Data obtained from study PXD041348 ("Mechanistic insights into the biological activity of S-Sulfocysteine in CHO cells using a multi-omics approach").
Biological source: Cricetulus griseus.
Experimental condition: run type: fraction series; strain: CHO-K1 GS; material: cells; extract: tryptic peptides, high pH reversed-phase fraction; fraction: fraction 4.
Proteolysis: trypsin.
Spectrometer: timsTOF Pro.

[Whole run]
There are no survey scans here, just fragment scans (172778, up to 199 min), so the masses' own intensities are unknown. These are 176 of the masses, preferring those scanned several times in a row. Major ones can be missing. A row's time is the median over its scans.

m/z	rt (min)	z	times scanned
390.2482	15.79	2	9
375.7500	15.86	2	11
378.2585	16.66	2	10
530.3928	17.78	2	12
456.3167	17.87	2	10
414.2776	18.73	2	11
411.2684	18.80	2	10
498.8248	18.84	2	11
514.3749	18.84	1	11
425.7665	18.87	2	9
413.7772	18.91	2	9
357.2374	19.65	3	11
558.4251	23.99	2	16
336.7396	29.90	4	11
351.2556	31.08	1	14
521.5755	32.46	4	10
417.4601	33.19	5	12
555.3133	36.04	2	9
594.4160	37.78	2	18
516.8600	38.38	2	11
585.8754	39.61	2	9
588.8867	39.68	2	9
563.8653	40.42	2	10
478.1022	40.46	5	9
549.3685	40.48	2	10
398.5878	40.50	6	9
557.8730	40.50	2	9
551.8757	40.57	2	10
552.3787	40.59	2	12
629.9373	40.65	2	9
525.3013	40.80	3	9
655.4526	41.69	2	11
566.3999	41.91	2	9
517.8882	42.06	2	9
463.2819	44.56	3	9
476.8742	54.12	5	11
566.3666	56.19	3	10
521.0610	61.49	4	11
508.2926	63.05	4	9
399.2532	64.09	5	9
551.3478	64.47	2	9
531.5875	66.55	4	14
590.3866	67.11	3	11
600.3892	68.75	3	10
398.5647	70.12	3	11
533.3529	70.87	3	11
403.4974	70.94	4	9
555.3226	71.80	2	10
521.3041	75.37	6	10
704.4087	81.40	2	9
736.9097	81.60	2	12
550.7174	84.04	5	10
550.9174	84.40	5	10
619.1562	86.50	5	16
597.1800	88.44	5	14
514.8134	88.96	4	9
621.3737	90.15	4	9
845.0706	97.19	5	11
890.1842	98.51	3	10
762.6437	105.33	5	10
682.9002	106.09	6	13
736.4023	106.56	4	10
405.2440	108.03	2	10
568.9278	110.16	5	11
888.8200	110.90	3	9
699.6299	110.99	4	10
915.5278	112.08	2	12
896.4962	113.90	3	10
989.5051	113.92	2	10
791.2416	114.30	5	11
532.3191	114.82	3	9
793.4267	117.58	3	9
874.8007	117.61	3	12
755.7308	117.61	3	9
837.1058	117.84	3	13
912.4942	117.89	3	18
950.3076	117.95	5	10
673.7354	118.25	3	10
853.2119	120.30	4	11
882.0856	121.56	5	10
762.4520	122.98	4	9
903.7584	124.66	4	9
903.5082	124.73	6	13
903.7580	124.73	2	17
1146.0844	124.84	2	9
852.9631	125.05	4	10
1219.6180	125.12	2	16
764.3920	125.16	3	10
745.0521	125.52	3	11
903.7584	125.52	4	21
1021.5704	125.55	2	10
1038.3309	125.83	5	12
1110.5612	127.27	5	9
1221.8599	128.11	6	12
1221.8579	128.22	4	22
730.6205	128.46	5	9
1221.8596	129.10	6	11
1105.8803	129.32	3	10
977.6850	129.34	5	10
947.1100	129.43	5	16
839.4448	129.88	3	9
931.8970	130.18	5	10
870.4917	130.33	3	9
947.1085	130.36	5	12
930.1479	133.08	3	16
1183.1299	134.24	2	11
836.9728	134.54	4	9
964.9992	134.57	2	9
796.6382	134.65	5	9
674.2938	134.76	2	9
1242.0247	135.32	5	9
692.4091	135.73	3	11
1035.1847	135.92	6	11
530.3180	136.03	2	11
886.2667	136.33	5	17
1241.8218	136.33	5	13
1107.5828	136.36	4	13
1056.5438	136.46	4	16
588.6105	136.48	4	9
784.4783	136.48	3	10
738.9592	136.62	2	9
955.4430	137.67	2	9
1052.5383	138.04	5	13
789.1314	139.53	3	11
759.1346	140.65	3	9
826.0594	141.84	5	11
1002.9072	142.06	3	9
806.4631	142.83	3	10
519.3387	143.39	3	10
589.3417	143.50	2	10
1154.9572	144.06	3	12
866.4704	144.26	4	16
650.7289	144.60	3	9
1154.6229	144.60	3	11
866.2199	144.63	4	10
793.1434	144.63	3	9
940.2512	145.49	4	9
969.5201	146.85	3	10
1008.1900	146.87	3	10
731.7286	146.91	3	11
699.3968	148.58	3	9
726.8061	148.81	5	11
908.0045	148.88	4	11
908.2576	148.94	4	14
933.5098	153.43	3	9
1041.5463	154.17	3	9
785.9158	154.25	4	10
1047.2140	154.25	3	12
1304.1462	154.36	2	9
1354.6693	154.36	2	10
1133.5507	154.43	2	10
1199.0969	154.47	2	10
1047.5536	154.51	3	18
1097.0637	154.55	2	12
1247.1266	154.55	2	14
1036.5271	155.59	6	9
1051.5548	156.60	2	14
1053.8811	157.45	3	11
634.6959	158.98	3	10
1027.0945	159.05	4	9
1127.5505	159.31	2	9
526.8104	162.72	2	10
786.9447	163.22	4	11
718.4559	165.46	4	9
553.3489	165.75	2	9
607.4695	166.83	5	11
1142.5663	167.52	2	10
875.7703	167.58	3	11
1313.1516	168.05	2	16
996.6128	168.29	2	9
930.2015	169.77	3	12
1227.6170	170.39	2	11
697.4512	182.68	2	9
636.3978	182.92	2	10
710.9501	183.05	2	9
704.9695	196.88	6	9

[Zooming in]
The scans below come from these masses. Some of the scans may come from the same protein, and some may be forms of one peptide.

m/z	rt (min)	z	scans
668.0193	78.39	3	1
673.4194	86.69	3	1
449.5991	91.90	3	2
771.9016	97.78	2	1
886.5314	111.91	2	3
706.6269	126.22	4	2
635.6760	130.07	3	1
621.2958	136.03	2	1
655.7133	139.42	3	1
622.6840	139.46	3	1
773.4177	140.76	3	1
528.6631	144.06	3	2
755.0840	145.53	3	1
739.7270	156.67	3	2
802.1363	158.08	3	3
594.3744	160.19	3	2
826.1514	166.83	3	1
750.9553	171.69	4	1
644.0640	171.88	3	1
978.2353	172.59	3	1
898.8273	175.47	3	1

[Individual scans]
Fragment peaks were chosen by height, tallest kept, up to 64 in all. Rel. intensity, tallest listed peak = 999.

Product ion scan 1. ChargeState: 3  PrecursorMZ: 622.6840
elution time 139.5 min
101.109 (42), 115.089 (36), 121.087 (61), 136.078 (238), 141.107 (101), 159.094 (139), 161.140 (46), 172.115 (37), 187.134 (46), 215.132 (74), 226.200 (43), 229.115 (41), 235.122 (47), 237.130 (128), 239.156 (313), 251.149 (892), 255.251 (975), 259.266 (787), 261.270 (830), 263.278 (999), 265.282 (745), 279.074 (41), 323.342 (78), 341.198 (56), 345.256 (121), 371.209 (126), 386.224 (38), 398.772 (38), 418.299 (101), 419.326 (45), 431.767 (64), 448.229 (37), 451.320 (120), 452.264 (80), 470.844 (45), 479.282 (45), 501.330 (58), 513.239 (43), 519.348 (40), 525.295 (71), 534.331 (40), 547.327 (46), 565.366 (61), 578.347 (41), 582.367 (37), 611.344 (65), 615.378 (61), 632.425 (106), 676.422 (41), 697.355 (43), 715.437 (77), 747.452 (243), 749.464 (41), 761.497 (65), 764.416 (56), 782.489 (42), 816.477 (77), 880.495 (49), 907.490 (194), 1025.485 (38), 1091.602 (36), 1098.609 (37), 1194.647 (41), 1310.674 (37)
Best candidate: (+304.21)-ITLDC(+57.02)IMTYK(+304.21)
Certainty: 90%
Close rivals: none close
Source protein: Putative small subunit processome component 20 like protein (H671_1g1908, A0A061IKS1)
Fragment assignments: 136.078: imm. Y, 418.299: b_1, 451.320: y_1, 501.330: b_2-H2O, 519.348: b_2, 632.425: b_3, 715.437: y_3, 747.452: b_4, 907.490: b_5

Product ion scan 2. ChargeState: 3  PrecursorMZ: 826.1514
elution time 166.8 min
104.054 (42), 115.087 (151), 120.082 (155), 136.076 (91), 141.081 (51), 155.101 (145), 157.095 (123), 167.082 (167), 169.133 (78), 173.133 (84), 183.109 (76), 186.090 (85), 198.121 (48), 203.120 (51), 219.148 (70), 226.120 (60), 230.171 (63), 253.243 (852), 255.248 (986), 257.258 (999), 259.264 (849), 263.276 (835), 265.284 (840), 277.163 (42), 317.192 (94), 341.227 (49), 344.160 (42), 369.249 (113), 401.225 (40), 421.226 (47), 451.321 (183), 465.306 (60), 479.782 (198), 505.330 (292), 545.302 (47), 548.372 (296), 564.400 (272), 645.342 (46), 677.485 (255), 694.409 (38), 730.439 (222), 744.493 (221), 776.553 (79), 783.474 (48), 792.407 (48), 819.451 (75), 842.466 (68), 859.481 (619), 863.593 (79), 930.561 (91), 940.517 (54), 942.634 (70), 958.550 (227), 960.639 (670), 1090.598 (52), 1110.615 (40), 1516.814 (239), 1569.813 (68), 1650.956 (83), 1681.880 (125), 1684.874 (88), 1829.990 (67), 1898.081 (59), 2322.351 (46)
Best candidate: (+304.21)-SLPQEVMEANLPSVLLK(+304.21)
Certainty: 99%
Close rivals: none close
Source protein: Putative small subunit processome component 20 like protein (H671_1g1908, A0A061IKS1)
Fragment assignments: 104.054: imm. M, 451.321: y_1, 505.330: b_2, 564.400: y_2, 677.485: y_3, 730.439: b_4, 776.553: y_4, 859.481: b_5, 863.593: y_5, 930.561: a_6, 942.634: y_6-H2O, 958.550: b_6, 960.639: y_6

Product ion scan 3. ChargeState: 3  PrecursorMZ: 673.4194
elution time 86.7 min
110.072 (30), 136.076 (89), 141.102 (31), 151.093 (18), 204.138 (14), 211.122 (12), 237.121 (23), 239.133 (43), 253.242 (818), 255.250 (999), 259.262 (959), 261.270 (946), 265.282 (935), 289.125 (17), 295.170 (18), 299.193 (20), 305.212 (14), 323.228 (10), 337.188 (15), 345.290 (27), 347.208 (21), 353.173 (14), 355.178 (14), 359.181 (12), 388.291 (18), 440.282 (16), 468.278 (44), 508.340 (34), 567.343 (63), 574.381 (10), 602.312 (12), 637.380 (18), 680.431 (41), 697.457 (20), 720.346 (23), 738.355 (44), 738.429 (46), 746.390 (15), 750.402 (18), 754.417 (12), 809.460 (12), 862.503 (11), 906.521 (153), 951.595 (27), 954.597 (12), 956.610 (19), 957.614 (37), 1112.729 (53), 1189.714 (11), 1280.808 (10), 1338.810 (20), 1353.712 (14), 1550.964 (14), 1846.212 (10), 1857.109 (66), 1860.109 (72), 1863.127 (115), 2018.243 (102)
Best candidate: (+304.21)-YVLK(+304.21)PATEGK(+304.21)
Certainty: 90%
Close rivals: none close
Source protein: ATPase family AAA domain-containing protein 3A (H671_2g6122, A0A061IE58)
Fragment assignments: 136.076: imm. Y, 305.212: whole tag, 440.282: a_1, 468.278: b_1, 508.340: y_2, 567.343: b_2, 637.380: y_3, 680.431: b_3, 738.429: y_4, 809.460: y_5, 906.521: y_6, 1112.729: b_4, 1280.808: b_6, 1338.810: y_7, 1550.964: y_9, 2018.243: prec

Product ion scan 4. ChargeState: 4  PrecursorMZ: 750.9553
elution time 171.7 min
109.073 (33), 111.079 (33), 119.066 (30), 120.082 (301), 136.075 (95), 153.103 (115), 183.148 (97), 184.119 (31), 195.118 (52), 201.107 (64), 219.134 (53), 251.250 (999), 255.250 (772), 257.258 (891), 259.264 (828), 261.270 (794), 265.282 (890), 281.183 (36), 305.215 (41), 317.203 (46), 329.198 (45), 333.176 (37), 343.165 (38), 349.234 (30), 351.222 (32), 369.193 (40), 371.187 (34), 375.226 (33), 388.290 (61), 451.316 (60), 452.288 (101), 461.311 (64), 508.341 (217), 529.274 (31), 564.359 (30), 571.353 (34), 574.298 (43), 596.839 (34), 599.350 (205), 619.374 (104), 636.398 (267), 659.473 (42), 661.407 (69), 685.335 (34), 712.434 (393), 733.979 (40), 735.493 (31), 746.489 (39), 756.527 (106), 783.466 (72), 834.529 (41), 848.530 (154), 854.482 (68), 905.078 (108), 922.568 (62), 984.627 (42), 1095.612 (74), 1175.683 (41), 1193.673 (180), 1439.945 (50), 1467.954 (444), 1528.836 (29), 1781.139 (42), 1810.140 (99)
Best candidate: (+304.21)-FFLPLLK(+304.21)PMLPPNTFQGK(+304.21)
Certainty: 99%
Close rivals: none close
Source protein: 2,4-dienoyl-CoA reductase [(3E)-enoyl-CoA-producing], mitochondrial (Decr1, A0A8C2MHH5)
Fragment assignments: 120.082: imm. F, 305.215: whole tag, 451.316: y_1, 452.288: b_1, 508.341: y_2, 571.353: a_2, 596.839: y_8^2+, 599.350: b_2, 619.374: y_3-NH3, 636.398: y_3, 659.473: internal-LLK(+304.21), 712.434: b_3, 756.527: internal-PLLK(+304.21), 783.466: y_4, 848.530: b_9^2+, 905.078: b_10^2+, 922.568: b_5, 984.627: internal-PLLK(+304.21)PM, 1095.612: y_7, 1467.954: b_7

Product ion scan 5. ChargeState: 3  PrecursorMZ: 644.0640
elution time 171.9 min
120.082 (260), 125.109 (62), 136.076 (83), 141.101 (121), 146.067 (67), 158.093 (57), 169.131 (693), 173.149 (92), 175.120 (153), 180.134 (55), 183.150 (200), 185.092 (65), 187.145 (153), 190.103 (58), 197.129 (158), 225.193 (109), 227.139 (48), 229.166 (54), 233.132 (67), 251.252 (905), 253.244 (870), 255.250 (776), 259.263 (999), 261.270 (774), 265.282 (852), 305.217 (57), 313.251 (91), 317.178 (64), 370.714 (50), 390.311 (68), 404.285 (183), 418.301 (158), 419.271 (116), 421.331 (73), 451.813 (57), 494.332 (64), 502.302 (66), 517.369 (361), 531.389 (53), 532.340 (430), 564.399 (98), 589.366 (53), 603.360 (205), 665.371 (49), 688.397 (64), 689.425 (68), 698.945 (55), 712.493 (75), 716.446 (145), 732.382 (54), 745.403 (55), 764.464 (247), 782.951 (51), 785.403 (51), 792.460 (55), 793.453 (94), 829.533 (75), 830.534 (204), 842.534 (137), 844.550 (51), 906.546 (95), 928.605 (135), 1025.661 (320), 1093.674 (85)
Best candidate: (+304.21)-VQPYLPVIIAPLFR
Certainty: 99%
Close rivals: none close
Source protein: Putative small subunit processome component 20 like protein (H671_1g1908, A0A061IKS1)
Fragment assignments: 120.082: imm. F, 136.076: imm. Y, 158.093: y_1-NH3, 175.120: y_1, 305.217: whole tag, 404.285: b_1, 532.340: b_2, 603.360: y_5, 716.446: y_6, 764.464: a_4, 792.460: b_4, 829.533: y_7, 928.605: y_8, 1025.661: y_9

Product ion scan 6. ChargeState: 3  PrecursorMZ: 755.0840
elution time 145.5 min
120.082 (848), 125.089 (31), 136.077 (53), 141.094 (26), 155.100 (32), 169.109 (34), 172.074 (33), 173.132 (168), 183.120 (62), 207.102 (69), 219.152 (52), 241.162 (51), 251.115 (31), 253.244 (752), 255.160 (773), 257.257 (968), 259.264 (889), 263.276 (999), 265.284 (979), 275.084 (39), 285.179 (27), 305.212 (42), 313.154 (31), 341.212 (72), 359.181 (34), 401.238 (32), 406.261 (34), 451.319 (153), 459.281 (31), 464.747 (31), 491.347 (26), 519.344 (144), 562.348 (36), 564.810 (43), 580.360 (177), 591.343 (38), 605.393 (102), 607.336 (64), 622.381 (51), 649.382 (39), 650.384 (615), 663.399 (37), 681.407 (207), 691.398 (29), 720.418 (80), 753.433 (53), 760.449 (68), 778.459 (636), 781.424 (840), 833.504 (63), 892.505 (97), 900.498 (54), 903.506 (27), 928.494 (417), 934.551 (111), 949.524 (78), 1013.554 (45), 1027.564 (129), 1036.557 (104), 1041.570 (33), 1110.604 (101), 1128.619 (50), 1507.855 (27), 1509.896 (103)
Best candidate: (+304.21)-TLMMFVTVSGNPTEK(+304.21)
Certainty: 99%
Close rivals: none close
Source protein: LRP chaperone MESD (Mesd, G3I9P1)
Fragment assignments: 120.082: imm. F, 305.212: whole tag, 341.212: y_3^2+, 406.261: b_1, 451.319: y_1, 491.347: a_2, 519.344: b_2, 562.348: y_2-H2O, 580.360: y_2, 650.384: b_3, 663.399: y_3-H2O, 681.407: y_3, 753.433: a_4, 760.449: y_4-H2O, 778.459: y_4, 781.424: b_4, 892.505: y_5, 900.498: a_5, 928.494: b_5, 949.524: y_6, 1027.564: b_6, 1036.557: y_7, 1110.604: b_7-H2O, 1128.619: b_7

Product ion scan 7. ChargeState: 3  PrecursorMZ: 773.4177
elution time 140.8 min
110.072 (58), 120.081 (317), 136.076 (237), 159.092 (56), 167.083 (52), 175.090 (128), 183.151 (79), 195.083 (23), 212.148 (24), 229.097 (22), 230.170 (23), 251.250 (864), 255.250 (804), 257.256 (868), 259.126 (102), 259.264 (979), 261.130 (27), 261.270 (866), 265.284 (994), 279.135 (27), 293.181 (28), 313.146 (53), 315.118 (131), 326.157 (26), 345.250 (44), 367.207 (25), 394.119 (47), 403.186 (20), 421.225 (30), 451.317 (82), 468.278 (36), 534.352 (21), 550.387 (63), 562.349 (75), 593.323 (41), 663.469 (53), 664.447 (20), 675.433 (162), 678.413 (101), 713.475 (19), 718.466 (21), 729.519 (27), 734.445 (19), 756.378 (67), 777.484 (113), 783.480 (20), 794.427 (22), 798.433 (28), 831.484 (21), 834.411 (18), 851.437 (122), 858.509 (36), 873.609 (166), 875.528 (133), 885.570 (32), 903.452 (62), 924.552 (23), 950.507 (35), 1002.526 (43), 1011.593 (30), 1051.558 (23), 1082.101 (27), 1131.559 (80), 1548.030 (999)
Best candidate: (+304.21)-YPLVFSQQTVGSYLQQR
Certainty: 90%
Close rivals: none close
Source protein: Putative small subunit processome component 20 like protein (H671_1g1908, A0A061IKS1)
Fragment assignments: 120.081: imm. F, 136.076: imm. Y, 468.278: b_1, 678.413: b_3, 777.484: b_4, 834.411: y_7-NH3, 851.437: y_7, 924.552: b_5, 950.507: y_8, 1011.593: b_6, 1051.558: y_9

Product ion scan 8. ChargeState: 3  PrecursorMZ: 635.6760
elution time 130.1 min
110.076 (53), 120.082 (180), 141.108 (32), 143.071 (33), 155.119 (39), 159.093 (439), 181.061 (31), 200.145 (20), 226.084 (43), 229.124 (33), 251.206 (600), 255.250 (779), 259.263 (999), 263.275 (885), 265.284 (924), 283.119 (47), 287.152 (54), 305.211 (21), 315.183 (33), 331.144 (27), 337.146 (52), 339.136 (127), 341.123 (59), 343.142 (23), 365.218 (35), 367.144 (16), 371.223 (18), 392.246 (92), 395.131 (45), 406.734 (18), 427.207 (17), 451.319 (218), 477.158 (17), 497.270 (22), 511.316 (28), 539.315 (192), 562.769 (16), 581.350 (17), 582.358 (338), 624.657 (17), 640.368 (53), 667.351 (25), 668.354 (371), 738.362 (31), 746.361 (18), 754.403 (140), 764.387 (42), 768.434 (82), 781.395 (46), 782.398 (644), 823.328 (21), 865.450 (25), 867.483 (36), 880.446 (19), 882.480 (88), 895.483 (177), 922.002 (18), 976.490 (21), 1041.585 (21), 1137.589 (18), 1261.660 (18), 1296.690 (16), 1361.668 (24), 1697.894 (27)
Best candidate: (+304.21)-SFENIQNWMK(+304.21)
Certainty: 99%
Close rivals: none close
Source protein: small monomeric GTPase (Rab13, A0A9J7F720)
Fragment assignments: 120.082: imm. F, 159.093: imm. W, 305.211: whole tag, 392.246: b_1, 451.319: y_1, 511.316: a_2, 539.315: b_2, 582.358: y_2, 640.368: a_3, 668.354: b_3, 754.403: a_4, 764.387: b_4-H2O, 768.434: y_3, 782.398: b_4, 865.450: y_4-NH3, 867.483: a_5, 882.480: y_4, 895.483: b_5, 1137.589: b_7

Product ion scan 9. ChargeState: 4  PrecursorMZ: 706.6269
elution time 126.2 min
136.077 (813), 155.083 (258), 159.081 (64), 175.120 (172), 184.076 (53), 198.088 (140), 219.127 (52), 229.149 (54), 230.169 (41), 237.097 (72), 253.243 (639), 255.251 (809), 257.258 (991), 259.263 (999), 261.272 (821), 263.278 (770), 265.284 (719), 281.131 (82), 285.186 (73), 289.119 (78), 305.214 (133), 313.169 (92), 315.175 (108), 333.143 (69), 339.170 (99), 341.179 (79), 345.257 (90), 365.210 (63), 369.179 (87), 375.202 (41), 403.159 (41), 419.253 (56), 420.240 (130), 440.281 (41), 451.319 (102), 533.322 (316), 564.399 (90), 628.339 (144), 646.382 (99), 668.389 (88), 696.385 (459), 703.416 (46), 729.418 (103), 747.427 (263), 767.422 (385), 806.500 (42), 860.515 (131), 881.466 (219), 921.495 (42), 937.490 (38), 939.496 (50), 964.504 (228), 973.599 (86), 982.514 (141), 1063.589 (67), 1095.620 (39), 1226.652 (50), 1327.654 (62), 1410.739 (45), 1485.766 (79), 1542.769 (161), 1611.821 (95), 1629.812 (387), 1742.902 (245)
Best candidate: EVPISNGSGFVVASDGLIVTNAHVVADR
Certainty: 90%
Close rivals: none close
Source protein: Serine protease HTRA2, mitochondrial (Htra2, G3I7U9)
Fragment assignments: 175.120: y_1, 696.385: y_6, 767.422: y_7, 881.466: y_8, 964.504: y_9-H2O, 982.514: y_9, 1327.654: b_14-NH3, 1611.821: b_17-H2O, 1629.812: b_17, 1742.902: b_18

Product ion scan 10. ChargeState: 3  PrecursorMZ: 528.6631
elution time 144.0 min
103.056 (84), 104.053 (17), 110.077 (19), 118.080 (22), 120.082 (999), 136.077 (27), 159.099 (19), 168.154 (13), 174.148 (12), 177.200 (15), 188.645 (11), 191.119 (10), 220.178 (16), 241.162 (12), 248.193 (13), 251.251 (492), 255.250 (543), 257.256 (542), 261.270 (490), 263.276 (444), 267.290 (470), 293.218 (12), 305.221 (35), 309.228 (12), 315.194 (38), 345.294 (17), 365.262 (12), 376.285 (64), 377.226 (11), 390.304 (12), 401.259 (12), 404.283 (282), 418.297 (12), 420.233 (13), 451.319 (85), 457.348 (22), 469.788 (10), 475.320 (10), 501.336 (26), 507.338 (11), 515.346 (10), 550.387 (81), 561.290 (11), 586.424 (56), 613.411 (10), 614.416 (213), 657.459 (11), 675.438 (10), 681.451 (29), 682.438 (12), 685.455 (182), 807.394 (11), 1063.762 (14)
Best candidate: (+304.21)-VPLAFAMVK(+304.21)
Certainty: 95%
Close rivals: none close
Source protein: Putative small subunit processome component 20 like protein (H671_1g1908, A0A061IKS1)
Fragment assignments: 104.053: imm. M, 120.082: imm. F, 376.285: a_1, 404.283: b_1, 451.319: y_1, 501.336: b_2, 550.387: y_2, 586.424: a_3, 614.416: b_3, 657.459: a_4, 685.455: b_4

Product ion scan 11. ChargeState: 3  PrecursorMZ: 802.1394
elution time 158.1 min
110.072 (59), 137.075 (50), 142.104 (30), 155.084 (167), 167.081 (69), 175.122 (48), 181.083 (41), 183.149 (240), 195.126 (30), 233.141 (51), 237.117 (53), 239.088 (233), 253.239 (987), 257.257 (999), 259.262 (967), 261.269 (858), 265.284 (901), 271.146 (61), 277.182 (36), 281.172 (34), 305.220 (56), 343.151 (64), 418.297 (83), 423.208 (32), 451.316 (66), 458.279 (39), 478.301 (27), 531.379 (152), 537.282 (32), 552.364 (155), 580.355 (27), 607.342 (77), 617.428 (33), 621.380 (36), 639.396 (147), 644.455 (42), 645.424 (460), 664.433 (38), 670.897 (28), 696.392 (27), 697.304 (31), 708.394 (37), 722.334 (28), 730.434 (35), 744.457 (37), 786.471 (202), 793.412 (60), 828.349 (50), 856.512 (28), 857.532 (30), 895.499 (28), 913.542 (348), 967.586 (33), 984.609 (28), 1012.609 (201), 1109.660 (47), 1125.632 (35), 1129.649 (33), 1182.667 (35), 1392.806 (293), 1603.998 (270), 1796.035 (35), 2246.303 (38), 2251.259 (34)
Best candidate: (+304.21)-ILNPNGVPLGPLEFSTK(+304.21)
Certainty: 99%
Close rivals: none close
Source protein: Serine/threonine-protein kinase VRK2 (Vrk2, A0A9J7J6E9)
Fragment assignments: 418.297: b_1, 451.316: y_1, 478.301: internal-PLGPL, 531.379: b_2, 552.364: y_2, 607.342: internal-PLGPLE, 617.428: a_3, 621.380: y_3-H2O, 639.396: y_3, 645.424: b_3, 786.471: y_4, 856.512: b_5, 913.542: b_6, 984.609: a_7, 1012.609: b_7, 1109.660: b_8, 1125.632: y_7, 1182.667: y_8, 1392.806: y_10

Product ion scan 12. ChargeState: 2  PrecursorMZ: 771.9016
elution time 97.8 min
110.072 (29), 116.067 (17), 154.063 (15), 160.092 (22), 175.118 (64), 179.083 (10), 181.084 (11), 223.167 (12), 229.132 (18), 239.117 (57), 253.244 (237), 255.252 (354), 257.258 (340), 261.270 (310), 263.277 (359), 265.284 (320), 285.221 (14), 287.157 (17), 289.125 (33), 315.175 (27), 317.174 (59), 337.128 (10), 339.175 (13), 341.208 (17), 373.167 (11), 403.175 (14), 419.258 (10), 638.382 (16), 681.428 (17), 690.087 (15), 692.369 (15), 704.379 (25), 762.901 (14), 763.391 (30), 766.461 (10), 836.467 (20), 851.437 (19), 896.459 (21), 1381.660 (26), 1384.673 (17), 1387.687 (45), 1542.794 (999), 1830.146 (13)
Best candidate: (+304.21)-NSWFGISGSQR
Certainty: 90%
Close rivals: none close
Source protein: Serine protease HTRA2, mitochondrial (Htra2, G3I7U9)
Fragment assignments: 175.118: y_1, 315.175: y_6-H2O^2+, 419.258: b_1, 692.369: b_3, 762.901: prec-H2O^2+, 763.391: prec-NH3^2+, 851.437: y_8, 896.459: b_5, 1542.794: prec

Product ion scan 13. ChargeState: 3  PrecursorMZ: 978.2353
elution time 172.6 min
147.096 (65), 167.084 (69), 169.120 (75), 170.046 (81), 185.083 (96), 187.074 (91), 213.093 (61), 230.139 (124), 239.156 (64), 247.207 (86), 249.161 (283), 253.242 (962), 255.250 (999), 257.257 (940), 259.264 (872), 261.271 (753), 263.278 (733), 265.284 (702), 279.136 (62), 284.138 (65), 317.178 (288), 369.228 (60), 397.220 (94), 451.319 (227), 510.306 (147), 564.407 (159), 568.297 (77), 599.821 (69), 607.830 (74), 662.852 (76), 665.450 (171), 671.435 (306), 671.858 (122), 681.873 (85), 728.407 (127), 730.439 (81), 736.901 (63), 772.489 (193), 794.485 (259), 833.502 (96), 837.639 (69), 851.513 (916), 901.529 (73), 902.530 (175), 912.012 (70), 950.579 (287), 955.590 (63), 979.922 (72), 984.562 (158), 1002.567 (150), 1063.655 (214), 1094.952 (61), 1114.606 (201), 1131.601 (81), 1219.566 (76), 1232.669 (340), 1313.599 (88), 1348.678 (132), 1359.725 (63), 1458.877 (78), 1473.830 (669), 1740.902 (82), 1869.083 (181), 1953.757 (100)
Best candidate: (+304.21)-LGPVTETETQLPWILVGETLK(+304.21)
Certainty: 99%
Close rivals: none close
Source protein: Putative small subunit processome component 20 like protein (H671_1g1908, A0A061IKS1)
Fragment assignments: 397.220: internal-LPW, 451.319: y_1, 510.306: internal-LPWI, 564.407: y_2, 665.450: y_3, 671.435: b_4, 730.439: y_10^2+, 772.489: b_5, 794.485: y_4, 833.502: y_5-H2O, 851.513: y_5, 901.529: b_6, 950.579: y_6, 984.562: b_7-H2O, 1002.567: b_7, 1063.655: y_7, 1131.601: b_8, 1232.669: b_9, 1473.830: b_11

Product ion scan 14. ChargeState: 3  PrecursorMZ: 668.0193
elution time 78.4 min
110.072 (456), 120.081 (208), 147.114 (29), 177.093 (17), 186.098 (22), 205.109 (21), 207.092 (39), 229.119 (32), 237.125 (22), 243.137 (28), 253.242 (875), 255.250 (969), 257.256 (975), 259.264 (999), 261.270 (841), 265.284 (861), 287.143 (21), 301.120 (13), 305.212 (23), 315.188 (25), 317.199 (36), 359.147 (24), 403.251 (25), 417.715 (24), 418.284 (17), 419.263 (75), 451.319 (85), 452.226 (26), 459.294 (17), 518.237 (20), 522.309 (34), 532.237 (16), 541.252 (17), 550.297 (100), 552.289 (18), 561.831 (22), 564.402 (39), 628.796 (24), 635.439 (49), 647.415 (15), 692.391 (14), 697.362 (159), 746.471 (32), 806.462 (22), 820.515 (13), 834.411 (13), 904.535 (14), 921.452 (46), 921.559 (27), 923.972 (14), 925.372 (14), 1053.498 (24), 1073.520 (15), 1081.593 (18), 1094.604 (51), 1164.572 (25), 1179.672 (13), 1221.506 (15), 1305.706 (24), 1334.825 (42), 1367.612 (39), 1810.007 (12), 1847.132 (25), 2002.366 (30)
Best candidate: (+304.21)-NMFHSC(+57.02)TGQALK(+304.21)
Certainty: 99%
Close rivals: none close
Source protein: Putative small subunit processome component 20 like protein (H671_1g1908, A0A061IKS1)
Fragment assignments: 110.072: imm. H, 120.081: imm. F, 305.212: whole tag, 417.715: b_4^2+, 419.263: b_1, 451.319: y_1, 452.226: b_5-H2O^2+, 522.309: a_2, 532.237: b_6-H2O^2+, 541.252: b_6^2+, 550.297: b_2, 564.402: y_2, 635.439: y_3, 697.362: b_3, 746.471: y_4-NH3, 820.515: y_5, 834.411: b_4, 904.535: y_6-NH3, 921.452: b_5, 921.559: y_6, 1081.593: y_7, 1305.706: y_9, 1367.612: b_9

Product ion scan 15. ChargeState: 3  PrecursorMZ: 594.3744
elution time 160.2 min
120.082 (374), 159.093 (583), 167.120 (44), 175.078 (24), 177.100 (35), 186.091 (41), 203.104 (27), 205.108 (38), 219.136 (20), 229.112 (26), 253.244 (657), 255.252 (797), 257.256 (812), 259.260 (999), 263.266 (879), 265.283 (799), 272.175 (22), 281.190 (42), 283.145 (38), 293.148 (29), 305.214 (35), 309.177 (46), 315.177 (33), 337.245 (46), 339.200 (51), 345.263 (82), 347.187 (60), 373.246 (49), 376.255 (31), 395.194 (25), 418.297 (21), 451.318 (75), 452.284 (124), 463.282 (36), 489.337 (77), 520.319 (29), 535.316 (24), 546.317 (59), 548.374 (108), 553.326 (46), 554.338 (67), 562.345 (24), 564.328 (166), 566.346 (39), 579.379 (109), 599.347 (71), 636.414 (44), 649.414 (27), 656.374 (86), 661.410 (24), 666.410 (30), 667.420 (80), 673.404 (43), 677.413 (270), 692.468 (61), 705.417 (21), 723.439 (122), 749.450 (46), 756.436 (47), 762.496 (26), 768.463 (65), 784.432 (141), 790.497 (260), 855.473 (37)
Best candidate: (+304.21)-SATLLWLIQK(+304.21)
Certainty: 99%
Close rivals: none close
Source protein: Putative small subunit processome component 20 like protein (H671_1g1908, A0A061IKS1)
Fragment assignments: 159.093: imm. W, 305.214: whole tag, 451.318: y_1, 463.282: b_2, 546.317: b_3-H2O, 562.345: y_2-NH3, 564.328: b_3, 579.379: y_2, 649.414: a_4, 677.413: b_4, 790.497: b_5

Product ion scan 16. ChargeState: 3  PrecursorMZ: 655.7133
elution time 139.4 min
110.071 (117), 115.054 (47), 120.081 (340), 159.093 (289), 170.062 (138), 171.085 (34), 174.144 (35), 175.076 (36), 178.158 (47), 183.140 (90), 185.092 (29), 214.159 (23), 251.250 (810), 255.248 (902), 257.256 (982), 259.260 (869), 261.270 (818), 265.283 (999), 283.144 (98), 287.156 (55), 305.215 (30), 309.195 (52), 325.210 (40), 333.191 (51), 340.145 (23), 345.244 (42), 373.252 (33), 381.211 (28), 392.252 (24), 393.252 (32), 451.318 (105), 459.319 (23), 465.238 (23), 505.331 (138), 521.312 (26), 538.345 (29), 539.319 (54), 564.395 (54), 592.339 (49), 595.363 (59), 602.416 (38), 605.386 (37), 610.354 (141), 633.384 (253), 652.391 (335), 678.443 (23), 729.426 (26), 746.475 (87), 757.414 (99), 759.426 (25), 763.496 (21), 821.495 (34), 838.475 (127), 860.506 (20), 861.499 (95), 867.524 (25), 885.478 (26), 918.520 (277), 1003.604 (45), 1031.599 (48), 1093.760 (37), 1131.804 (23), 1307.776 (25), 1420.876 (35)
Best candidate: (+304.21)-FSAFQTITSNIK(+304.21)
Certainty: 90%
Close rivals: none close
Source protein: Putative small subunit processome component 20 like protein (H671_1g1908, A0A061IKS1)
Fragment assignments: 120.081: imm. F, 305.215: whole tag, 451.318: y_1, 521.312: b_2-H2O, 539.319: b_2, 564.395: y_2, 592.339: b_3-H2O, 610.354: b_3, 678.443: y_3, 729.426: a_4, 757.414: b_4, 885.478: b_5

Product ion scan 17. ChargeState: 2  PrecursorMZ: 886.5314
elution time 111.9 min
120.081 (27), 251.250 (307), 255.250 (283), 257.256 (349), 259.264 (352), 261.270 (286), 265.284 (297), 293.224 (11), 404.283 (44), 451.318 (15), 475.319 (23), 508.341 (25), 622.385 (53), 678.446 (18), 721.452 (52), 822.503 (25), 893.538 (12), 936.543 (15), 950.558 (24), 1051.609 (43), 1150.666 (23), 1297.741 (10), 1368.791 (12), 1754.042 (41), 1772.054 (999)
Best candidate: (+304.21)-VAFVTGGGTGLGK(+304.21)
Certainty: 90%
Close rivals: none close
Source protein: 2,4-dienoyl-CoA reductase [(3E)-enoyl-CoA-producing], mitochondrial (Decr1, A0A8C2MHH5)
Fragment assignments: 120.081: imm. F, 404.283: b_1, 451.318: y_1, 475.319: b_2, 508.341: y_2, 622.385: b_3, 678.446: y_4, 721.452: b_4, 822.503: b_5, 893.538: y_7, 936.543: b_7, 950.558: y_8, 1051.609: y_9, 1150.666: y_10, 1297.741: y_11, 1368.791: y_12, 1772.054: prec

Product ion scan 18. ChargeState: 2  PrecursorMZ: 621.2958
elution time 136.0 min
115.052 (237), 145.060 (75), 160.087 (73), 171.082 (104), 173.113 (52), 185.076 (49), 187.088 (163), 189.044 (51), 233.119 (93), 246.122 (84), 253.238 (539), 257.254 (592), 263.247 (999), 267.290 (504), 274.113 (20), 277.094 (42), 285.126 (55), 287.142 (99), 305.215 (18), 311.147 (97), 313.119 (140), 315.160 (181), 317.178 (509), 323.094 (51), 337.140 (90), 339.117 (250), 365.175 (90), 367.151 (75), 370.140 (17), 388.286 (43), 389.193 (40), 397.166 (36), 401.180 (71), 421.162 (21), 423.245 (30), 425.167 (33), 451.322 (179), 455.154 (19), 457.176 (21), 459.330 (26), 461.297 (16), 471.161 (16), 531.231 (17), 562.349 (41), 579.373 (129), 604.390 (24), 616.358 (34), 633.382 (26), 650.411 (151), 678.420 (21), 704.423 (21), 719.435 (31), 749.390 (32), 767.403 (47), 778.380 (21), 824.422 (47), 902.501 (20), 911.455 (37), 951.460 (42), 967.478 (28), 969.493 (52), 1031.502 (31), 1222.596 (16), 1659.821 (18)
Best candidate: no confident match

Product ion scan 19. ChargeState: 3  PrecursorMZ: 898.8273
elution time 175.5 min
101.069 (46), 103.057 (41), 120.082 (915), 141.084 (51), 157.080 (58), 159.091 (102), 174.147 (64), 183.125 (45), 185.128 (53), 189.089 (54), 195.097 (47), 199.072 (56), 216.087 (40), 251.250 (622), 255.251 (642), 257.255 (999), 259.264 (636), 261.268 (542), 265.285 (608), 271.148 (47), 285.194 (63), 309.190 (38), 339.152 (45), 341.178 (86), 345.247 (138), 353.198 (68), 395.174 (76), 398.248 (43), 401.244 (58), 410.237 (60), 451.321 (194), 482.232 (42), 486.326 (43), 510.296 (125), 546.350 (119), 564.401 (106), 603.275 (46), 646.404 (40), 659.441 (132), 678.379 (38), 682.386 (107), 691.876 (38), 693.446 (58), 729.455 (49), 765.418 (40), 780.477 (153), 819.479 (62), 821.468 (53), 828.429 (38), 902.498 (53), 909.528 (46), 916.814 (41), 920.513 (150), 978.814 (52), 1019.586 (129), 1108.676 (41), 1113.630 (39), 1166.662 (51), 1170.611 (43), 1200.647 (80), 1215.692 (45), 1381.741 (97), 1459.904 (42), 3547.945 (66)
Best candidate: (+304.21)-QLLC(+57.02)TVFQSLSGFESELK(+304.21)
Certainty: 99%
Close rivals: none close
Source protein: Putative small subunit processome component 20 like protein (H671_1g1908, A0A061IKS1)
Fragment assignments: 120.082: imm. F, 451.321: y_1, 546.350: b_2, 564.401: y_2, 659.441: b_3, 691.876: y_10-H2O^2+, 693.446: y_3, 780.477: y_4, 819.479: b_4, 902.498: b_5-H2O, 909.528: y_5, 920.513: b_5, 1019.586: b_6, 1113.630: y_7, 1166.662: b_7, 1200.647: y_8, 1381.741: b_9

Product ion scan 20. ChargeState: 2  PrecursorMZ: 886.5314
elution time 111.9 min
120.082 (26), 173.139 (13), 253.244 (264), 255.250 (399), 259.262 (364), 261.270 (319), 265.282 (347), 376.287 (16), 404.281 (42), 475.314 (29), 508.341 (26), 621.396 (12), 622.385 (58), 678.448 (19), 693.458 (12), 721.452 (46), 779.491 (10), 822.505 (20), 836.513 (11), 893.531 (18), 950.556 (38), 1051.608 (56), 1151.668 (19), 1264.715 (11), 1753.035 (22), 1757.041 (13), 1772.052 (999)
The same precursor as scan 17 and at about the same time. Recurring here: scan 17's b_3, b_4, b_5, y_2, y_4, y_7, y_8 and y_9.
Best candidate: (+304.21)-VAFVTGGGTGLGK(+304.21)
Certainty: 90%
Close rivals: none close
Source protein: 2,4-dienoyl-CoA reductase [(3E)-enoyl-CoA-producing], mitochondrial (Decr1, A0A8C2MHH5)
Fragment assignments: 120.082: imm. F, 376.287: a_1, 404.281: b_1, 475.314: b_2, 508.341: y_2, 622.385: b_3, 678.448: y_4, 693.458: a_4, 721.452: b_4, 779.491: y_5, 822.505: b_5, 836.513: y_6, 893.531: y_7, 950.556: y_8, 1051.608: y_9, 1264.715: b_11, 1772.052: prec

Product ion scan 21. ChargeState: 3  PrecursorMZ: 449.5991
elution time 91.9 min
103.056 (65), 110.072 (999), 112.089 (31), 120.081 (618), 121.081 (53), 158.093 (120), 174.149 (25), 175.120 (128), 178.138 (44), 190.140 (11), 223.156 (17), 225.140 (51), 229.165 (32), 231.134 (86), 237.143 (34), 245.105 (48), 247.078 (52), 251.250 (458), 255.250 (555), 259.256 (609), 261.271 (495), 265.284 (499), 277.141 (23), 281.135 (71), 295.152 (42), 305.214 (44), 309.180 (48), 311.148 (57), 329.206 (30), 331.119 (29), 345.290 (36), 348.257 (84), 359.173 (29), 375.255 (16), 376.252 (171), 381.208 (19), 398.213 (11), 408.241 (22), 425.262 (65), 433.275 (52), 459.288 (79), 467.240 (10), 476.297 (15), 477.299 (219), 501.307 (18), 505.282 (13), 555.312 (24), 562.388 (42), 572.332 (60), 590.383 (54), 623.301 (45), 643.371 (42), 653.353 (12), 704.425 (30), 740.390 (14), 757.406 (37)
Best candidate: (+304.21)-ATLNAFLHR
Certainty: 99%
Close rivals: none close
Source protein: ATPase family AAA domain-containing protein 3A (H671_2g6122, A0A061IE58)
Fragment assignments: 110.072: imm. H, 120.081: imm. F, 158.093: y_1-NH3, 175.120: y_1, 295.152: y_2-NH3, 305.214: whole tag, 348.257: a_1, 376.252: b_1, 408.241: y_3-NH3, 425.262: y_3, 459.288: b_2-H2O, 477.299: b_2, 562.388: a_3, 572.332: y_4, 590.383: b_3, 643.371: y_5, 704.425: b_4, 740.390: y_6-NH3, 757.406: y_6

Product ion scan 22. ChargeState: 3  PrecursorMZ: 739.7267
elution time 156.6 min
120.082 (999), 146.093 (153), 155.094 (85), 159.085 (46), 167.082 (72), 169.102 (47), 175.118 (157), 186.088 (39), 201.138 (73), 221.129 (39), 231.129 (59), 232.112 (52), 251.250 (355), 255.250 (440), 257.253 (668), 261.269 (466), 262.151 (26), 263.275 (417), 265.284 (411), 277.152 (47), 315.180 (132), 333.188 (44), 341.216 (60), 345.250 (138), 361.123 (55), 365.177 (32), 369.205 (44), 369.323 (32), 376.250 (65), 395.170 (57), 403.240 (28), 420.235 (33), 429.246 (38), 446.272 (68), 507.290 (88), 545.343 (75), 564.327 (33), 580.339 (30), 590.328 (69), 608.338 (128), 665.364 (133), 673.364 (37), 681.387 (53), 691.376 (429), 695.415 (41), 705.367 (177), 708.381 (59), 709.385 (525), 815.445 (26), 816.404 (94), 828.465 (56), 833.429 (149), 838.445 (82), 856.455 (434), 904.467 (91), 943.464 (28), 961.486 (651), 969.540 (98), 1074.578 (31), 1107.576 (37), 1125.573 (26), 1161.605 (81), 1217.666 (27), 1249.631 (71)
Best candidate: (+304.21)-AMTTFLSSLGAQC(+57.02)VIASR
Certainty: 99%
Close rivals: none close
Source protein: 2,4-dienoyl-CoA reductase [(3E)-enoyl-CoA-producing], mitochondrial (Decr1, A0A8C2MHH5)
Fragment assignments: 120.082: imm. F, 175.118: y_1, 262.151: y_2, 315.180: y_3-H2O, 333.188: y_3, 376.250: b_1, 429.246: y_4-NH3, 446.272: y_4, 507.290: b_2, 545.343: y_5, 580.339: a_3, 590.328: b_3-H2O, 608.338: b_3, 681.387: a_4, 691.376: b_4-H2O, 705.367: y_6, 709.385: b_4, 816.404: y_7-NH3, 828.465: a_5, 833.429: y_7, 838.445: b_5-H2O, 856.455: b_5, 904.467: y_8, 961.486: y_9, 969.540: b_6, 1074.578: y_10, 1161.605: y_11

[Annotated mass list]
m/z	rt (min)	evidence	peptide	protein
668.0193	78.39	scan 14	(+304.21)-NMFHSC(+57.02)TGQALK(+304.21)	Putative small subunit processome component 20 like protein (A0A061IKS1)
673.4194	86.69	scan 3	(+304.21)-YVLK(+304.21)PATEGK(+304.21)	ATPase family AAA domain-containing protein 3A (A0A061IE58)
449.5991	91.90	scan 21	(+304.21)-ATLNAFLHR	ATPase family AAA domain-containing protein 3A (A0A061IE58)
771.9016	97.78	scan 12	(+304.21)-NSWFGISGSQR	Htra2
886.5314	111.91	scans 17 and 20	(+304.21)-VAFVTGGGTGLGK(+304.21)	Decr1
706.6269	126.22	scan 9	EVPISNGSGFVVASDGLIVTNAHVVADR	Htra2
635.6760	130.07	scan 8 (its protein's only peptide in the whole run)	(+304.21)-SFENIQNWMK(+304.21)	Rab13 (rests on one peptide)
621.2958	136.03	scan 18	unlabelled	-
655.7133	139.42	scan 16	(+304.21)-FSAFQTITSNIK(+304.21)	Putative small subunit processome component 20 like protein (A0A061IKS1)
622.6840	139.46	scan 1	(+304.21)-ITLDC(+57.02)IMTYK(+304.21)	Putative small subunit processome component 20 like protein (A0A061IKS1)
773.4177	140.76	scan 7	(+304.21)-YPLVFSQQTVGSYLQQR	Putative small subunit processome component 20 like protein (A0A061IKS1)
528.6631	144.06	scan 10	(+304.21)-VPLAFAMVK(+304.21)	Putative small subunit processome component 20 like protein (A0A061IKS1)
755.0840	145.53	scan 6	(+304.21)-TLMMFVTVSGNPTEK(+304.21)	Mesd
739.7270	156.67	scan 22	(+304.21)-AMTTFLSSLGAQC(+57.02)VIASR	Decr1
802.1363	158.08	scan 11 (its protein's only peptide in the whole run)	(+304.21)-ILNPNGVPLGPLEFSTK(+304.21)	Vrk2 (rests on one peptide)
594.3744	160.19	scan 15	(+304.21)-SATLLWLIQK(+304.21)	Putative small subunit processome component 20 like protein (A0A061IKS1)
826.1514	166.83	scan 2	(+304.21)-SLPQEVMEANLPSVLLK(+304.21)	Putative small subunit processome component 20 like protein (A0A061IKS1)
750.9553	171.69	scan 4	(+304.21)-FFLPLLK(+304.21)PMLPPNTFQGK(+304.21)	Decr1
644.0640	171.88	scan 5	(+304.21)-VQPYLPVIIAPLFR	Putative small subunit processome component 20 like protein (A0A061IKS1)
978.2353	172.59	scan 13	(+304.21)-LGPVTETETQLPWILVGETLK(+304.21)	Putative small subunit processome component 20 like protein (A0A061IKS1)
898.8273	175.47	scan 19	(+304.21)-QLLC(+57.02)TVFQSLSGFESELK(+304.21)	Putative small subunit processome component 20 like protein (A0A061IKS1)

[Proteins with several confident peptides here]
- Scans 1, 2, 5, 7, 10, 13, 14, 15, 16 and 19: 10 peptides of Putative small subunit processome component 20 like protein (H671_1g1908, A0A061IKS1). These scans cover residues 237-248, 254-274, 467-483, 963-972, 1415-1432, 1457-1468, 1826-1834, 1838-1854, 2624-2633 and 2671-2684 of its 2793 residues.
- Scans 3 and 21: 2 peptides of ATPase family AAA domain-containing protein 3A (H671_2g6122, A0A061IE58). These scans cover residues 440-448 and 501-510 of its 596 residues.
- Scans 4, 17, 20 and 22: 3 peptides of 2,4-dienoyl-CoA reductase [(3E)-enoyl-CoA-producing], mitochondrial (Decr1, A0A8C2MHH5). These scans cover residues 43-91 of its 335 residues.
- Scans 9 and 12: 2 peptides of Serine protease HTRA2, mitochondrial (Htra2, G3I7U9). These scans cover residues 166-193 and 339-349 of its 448 residues.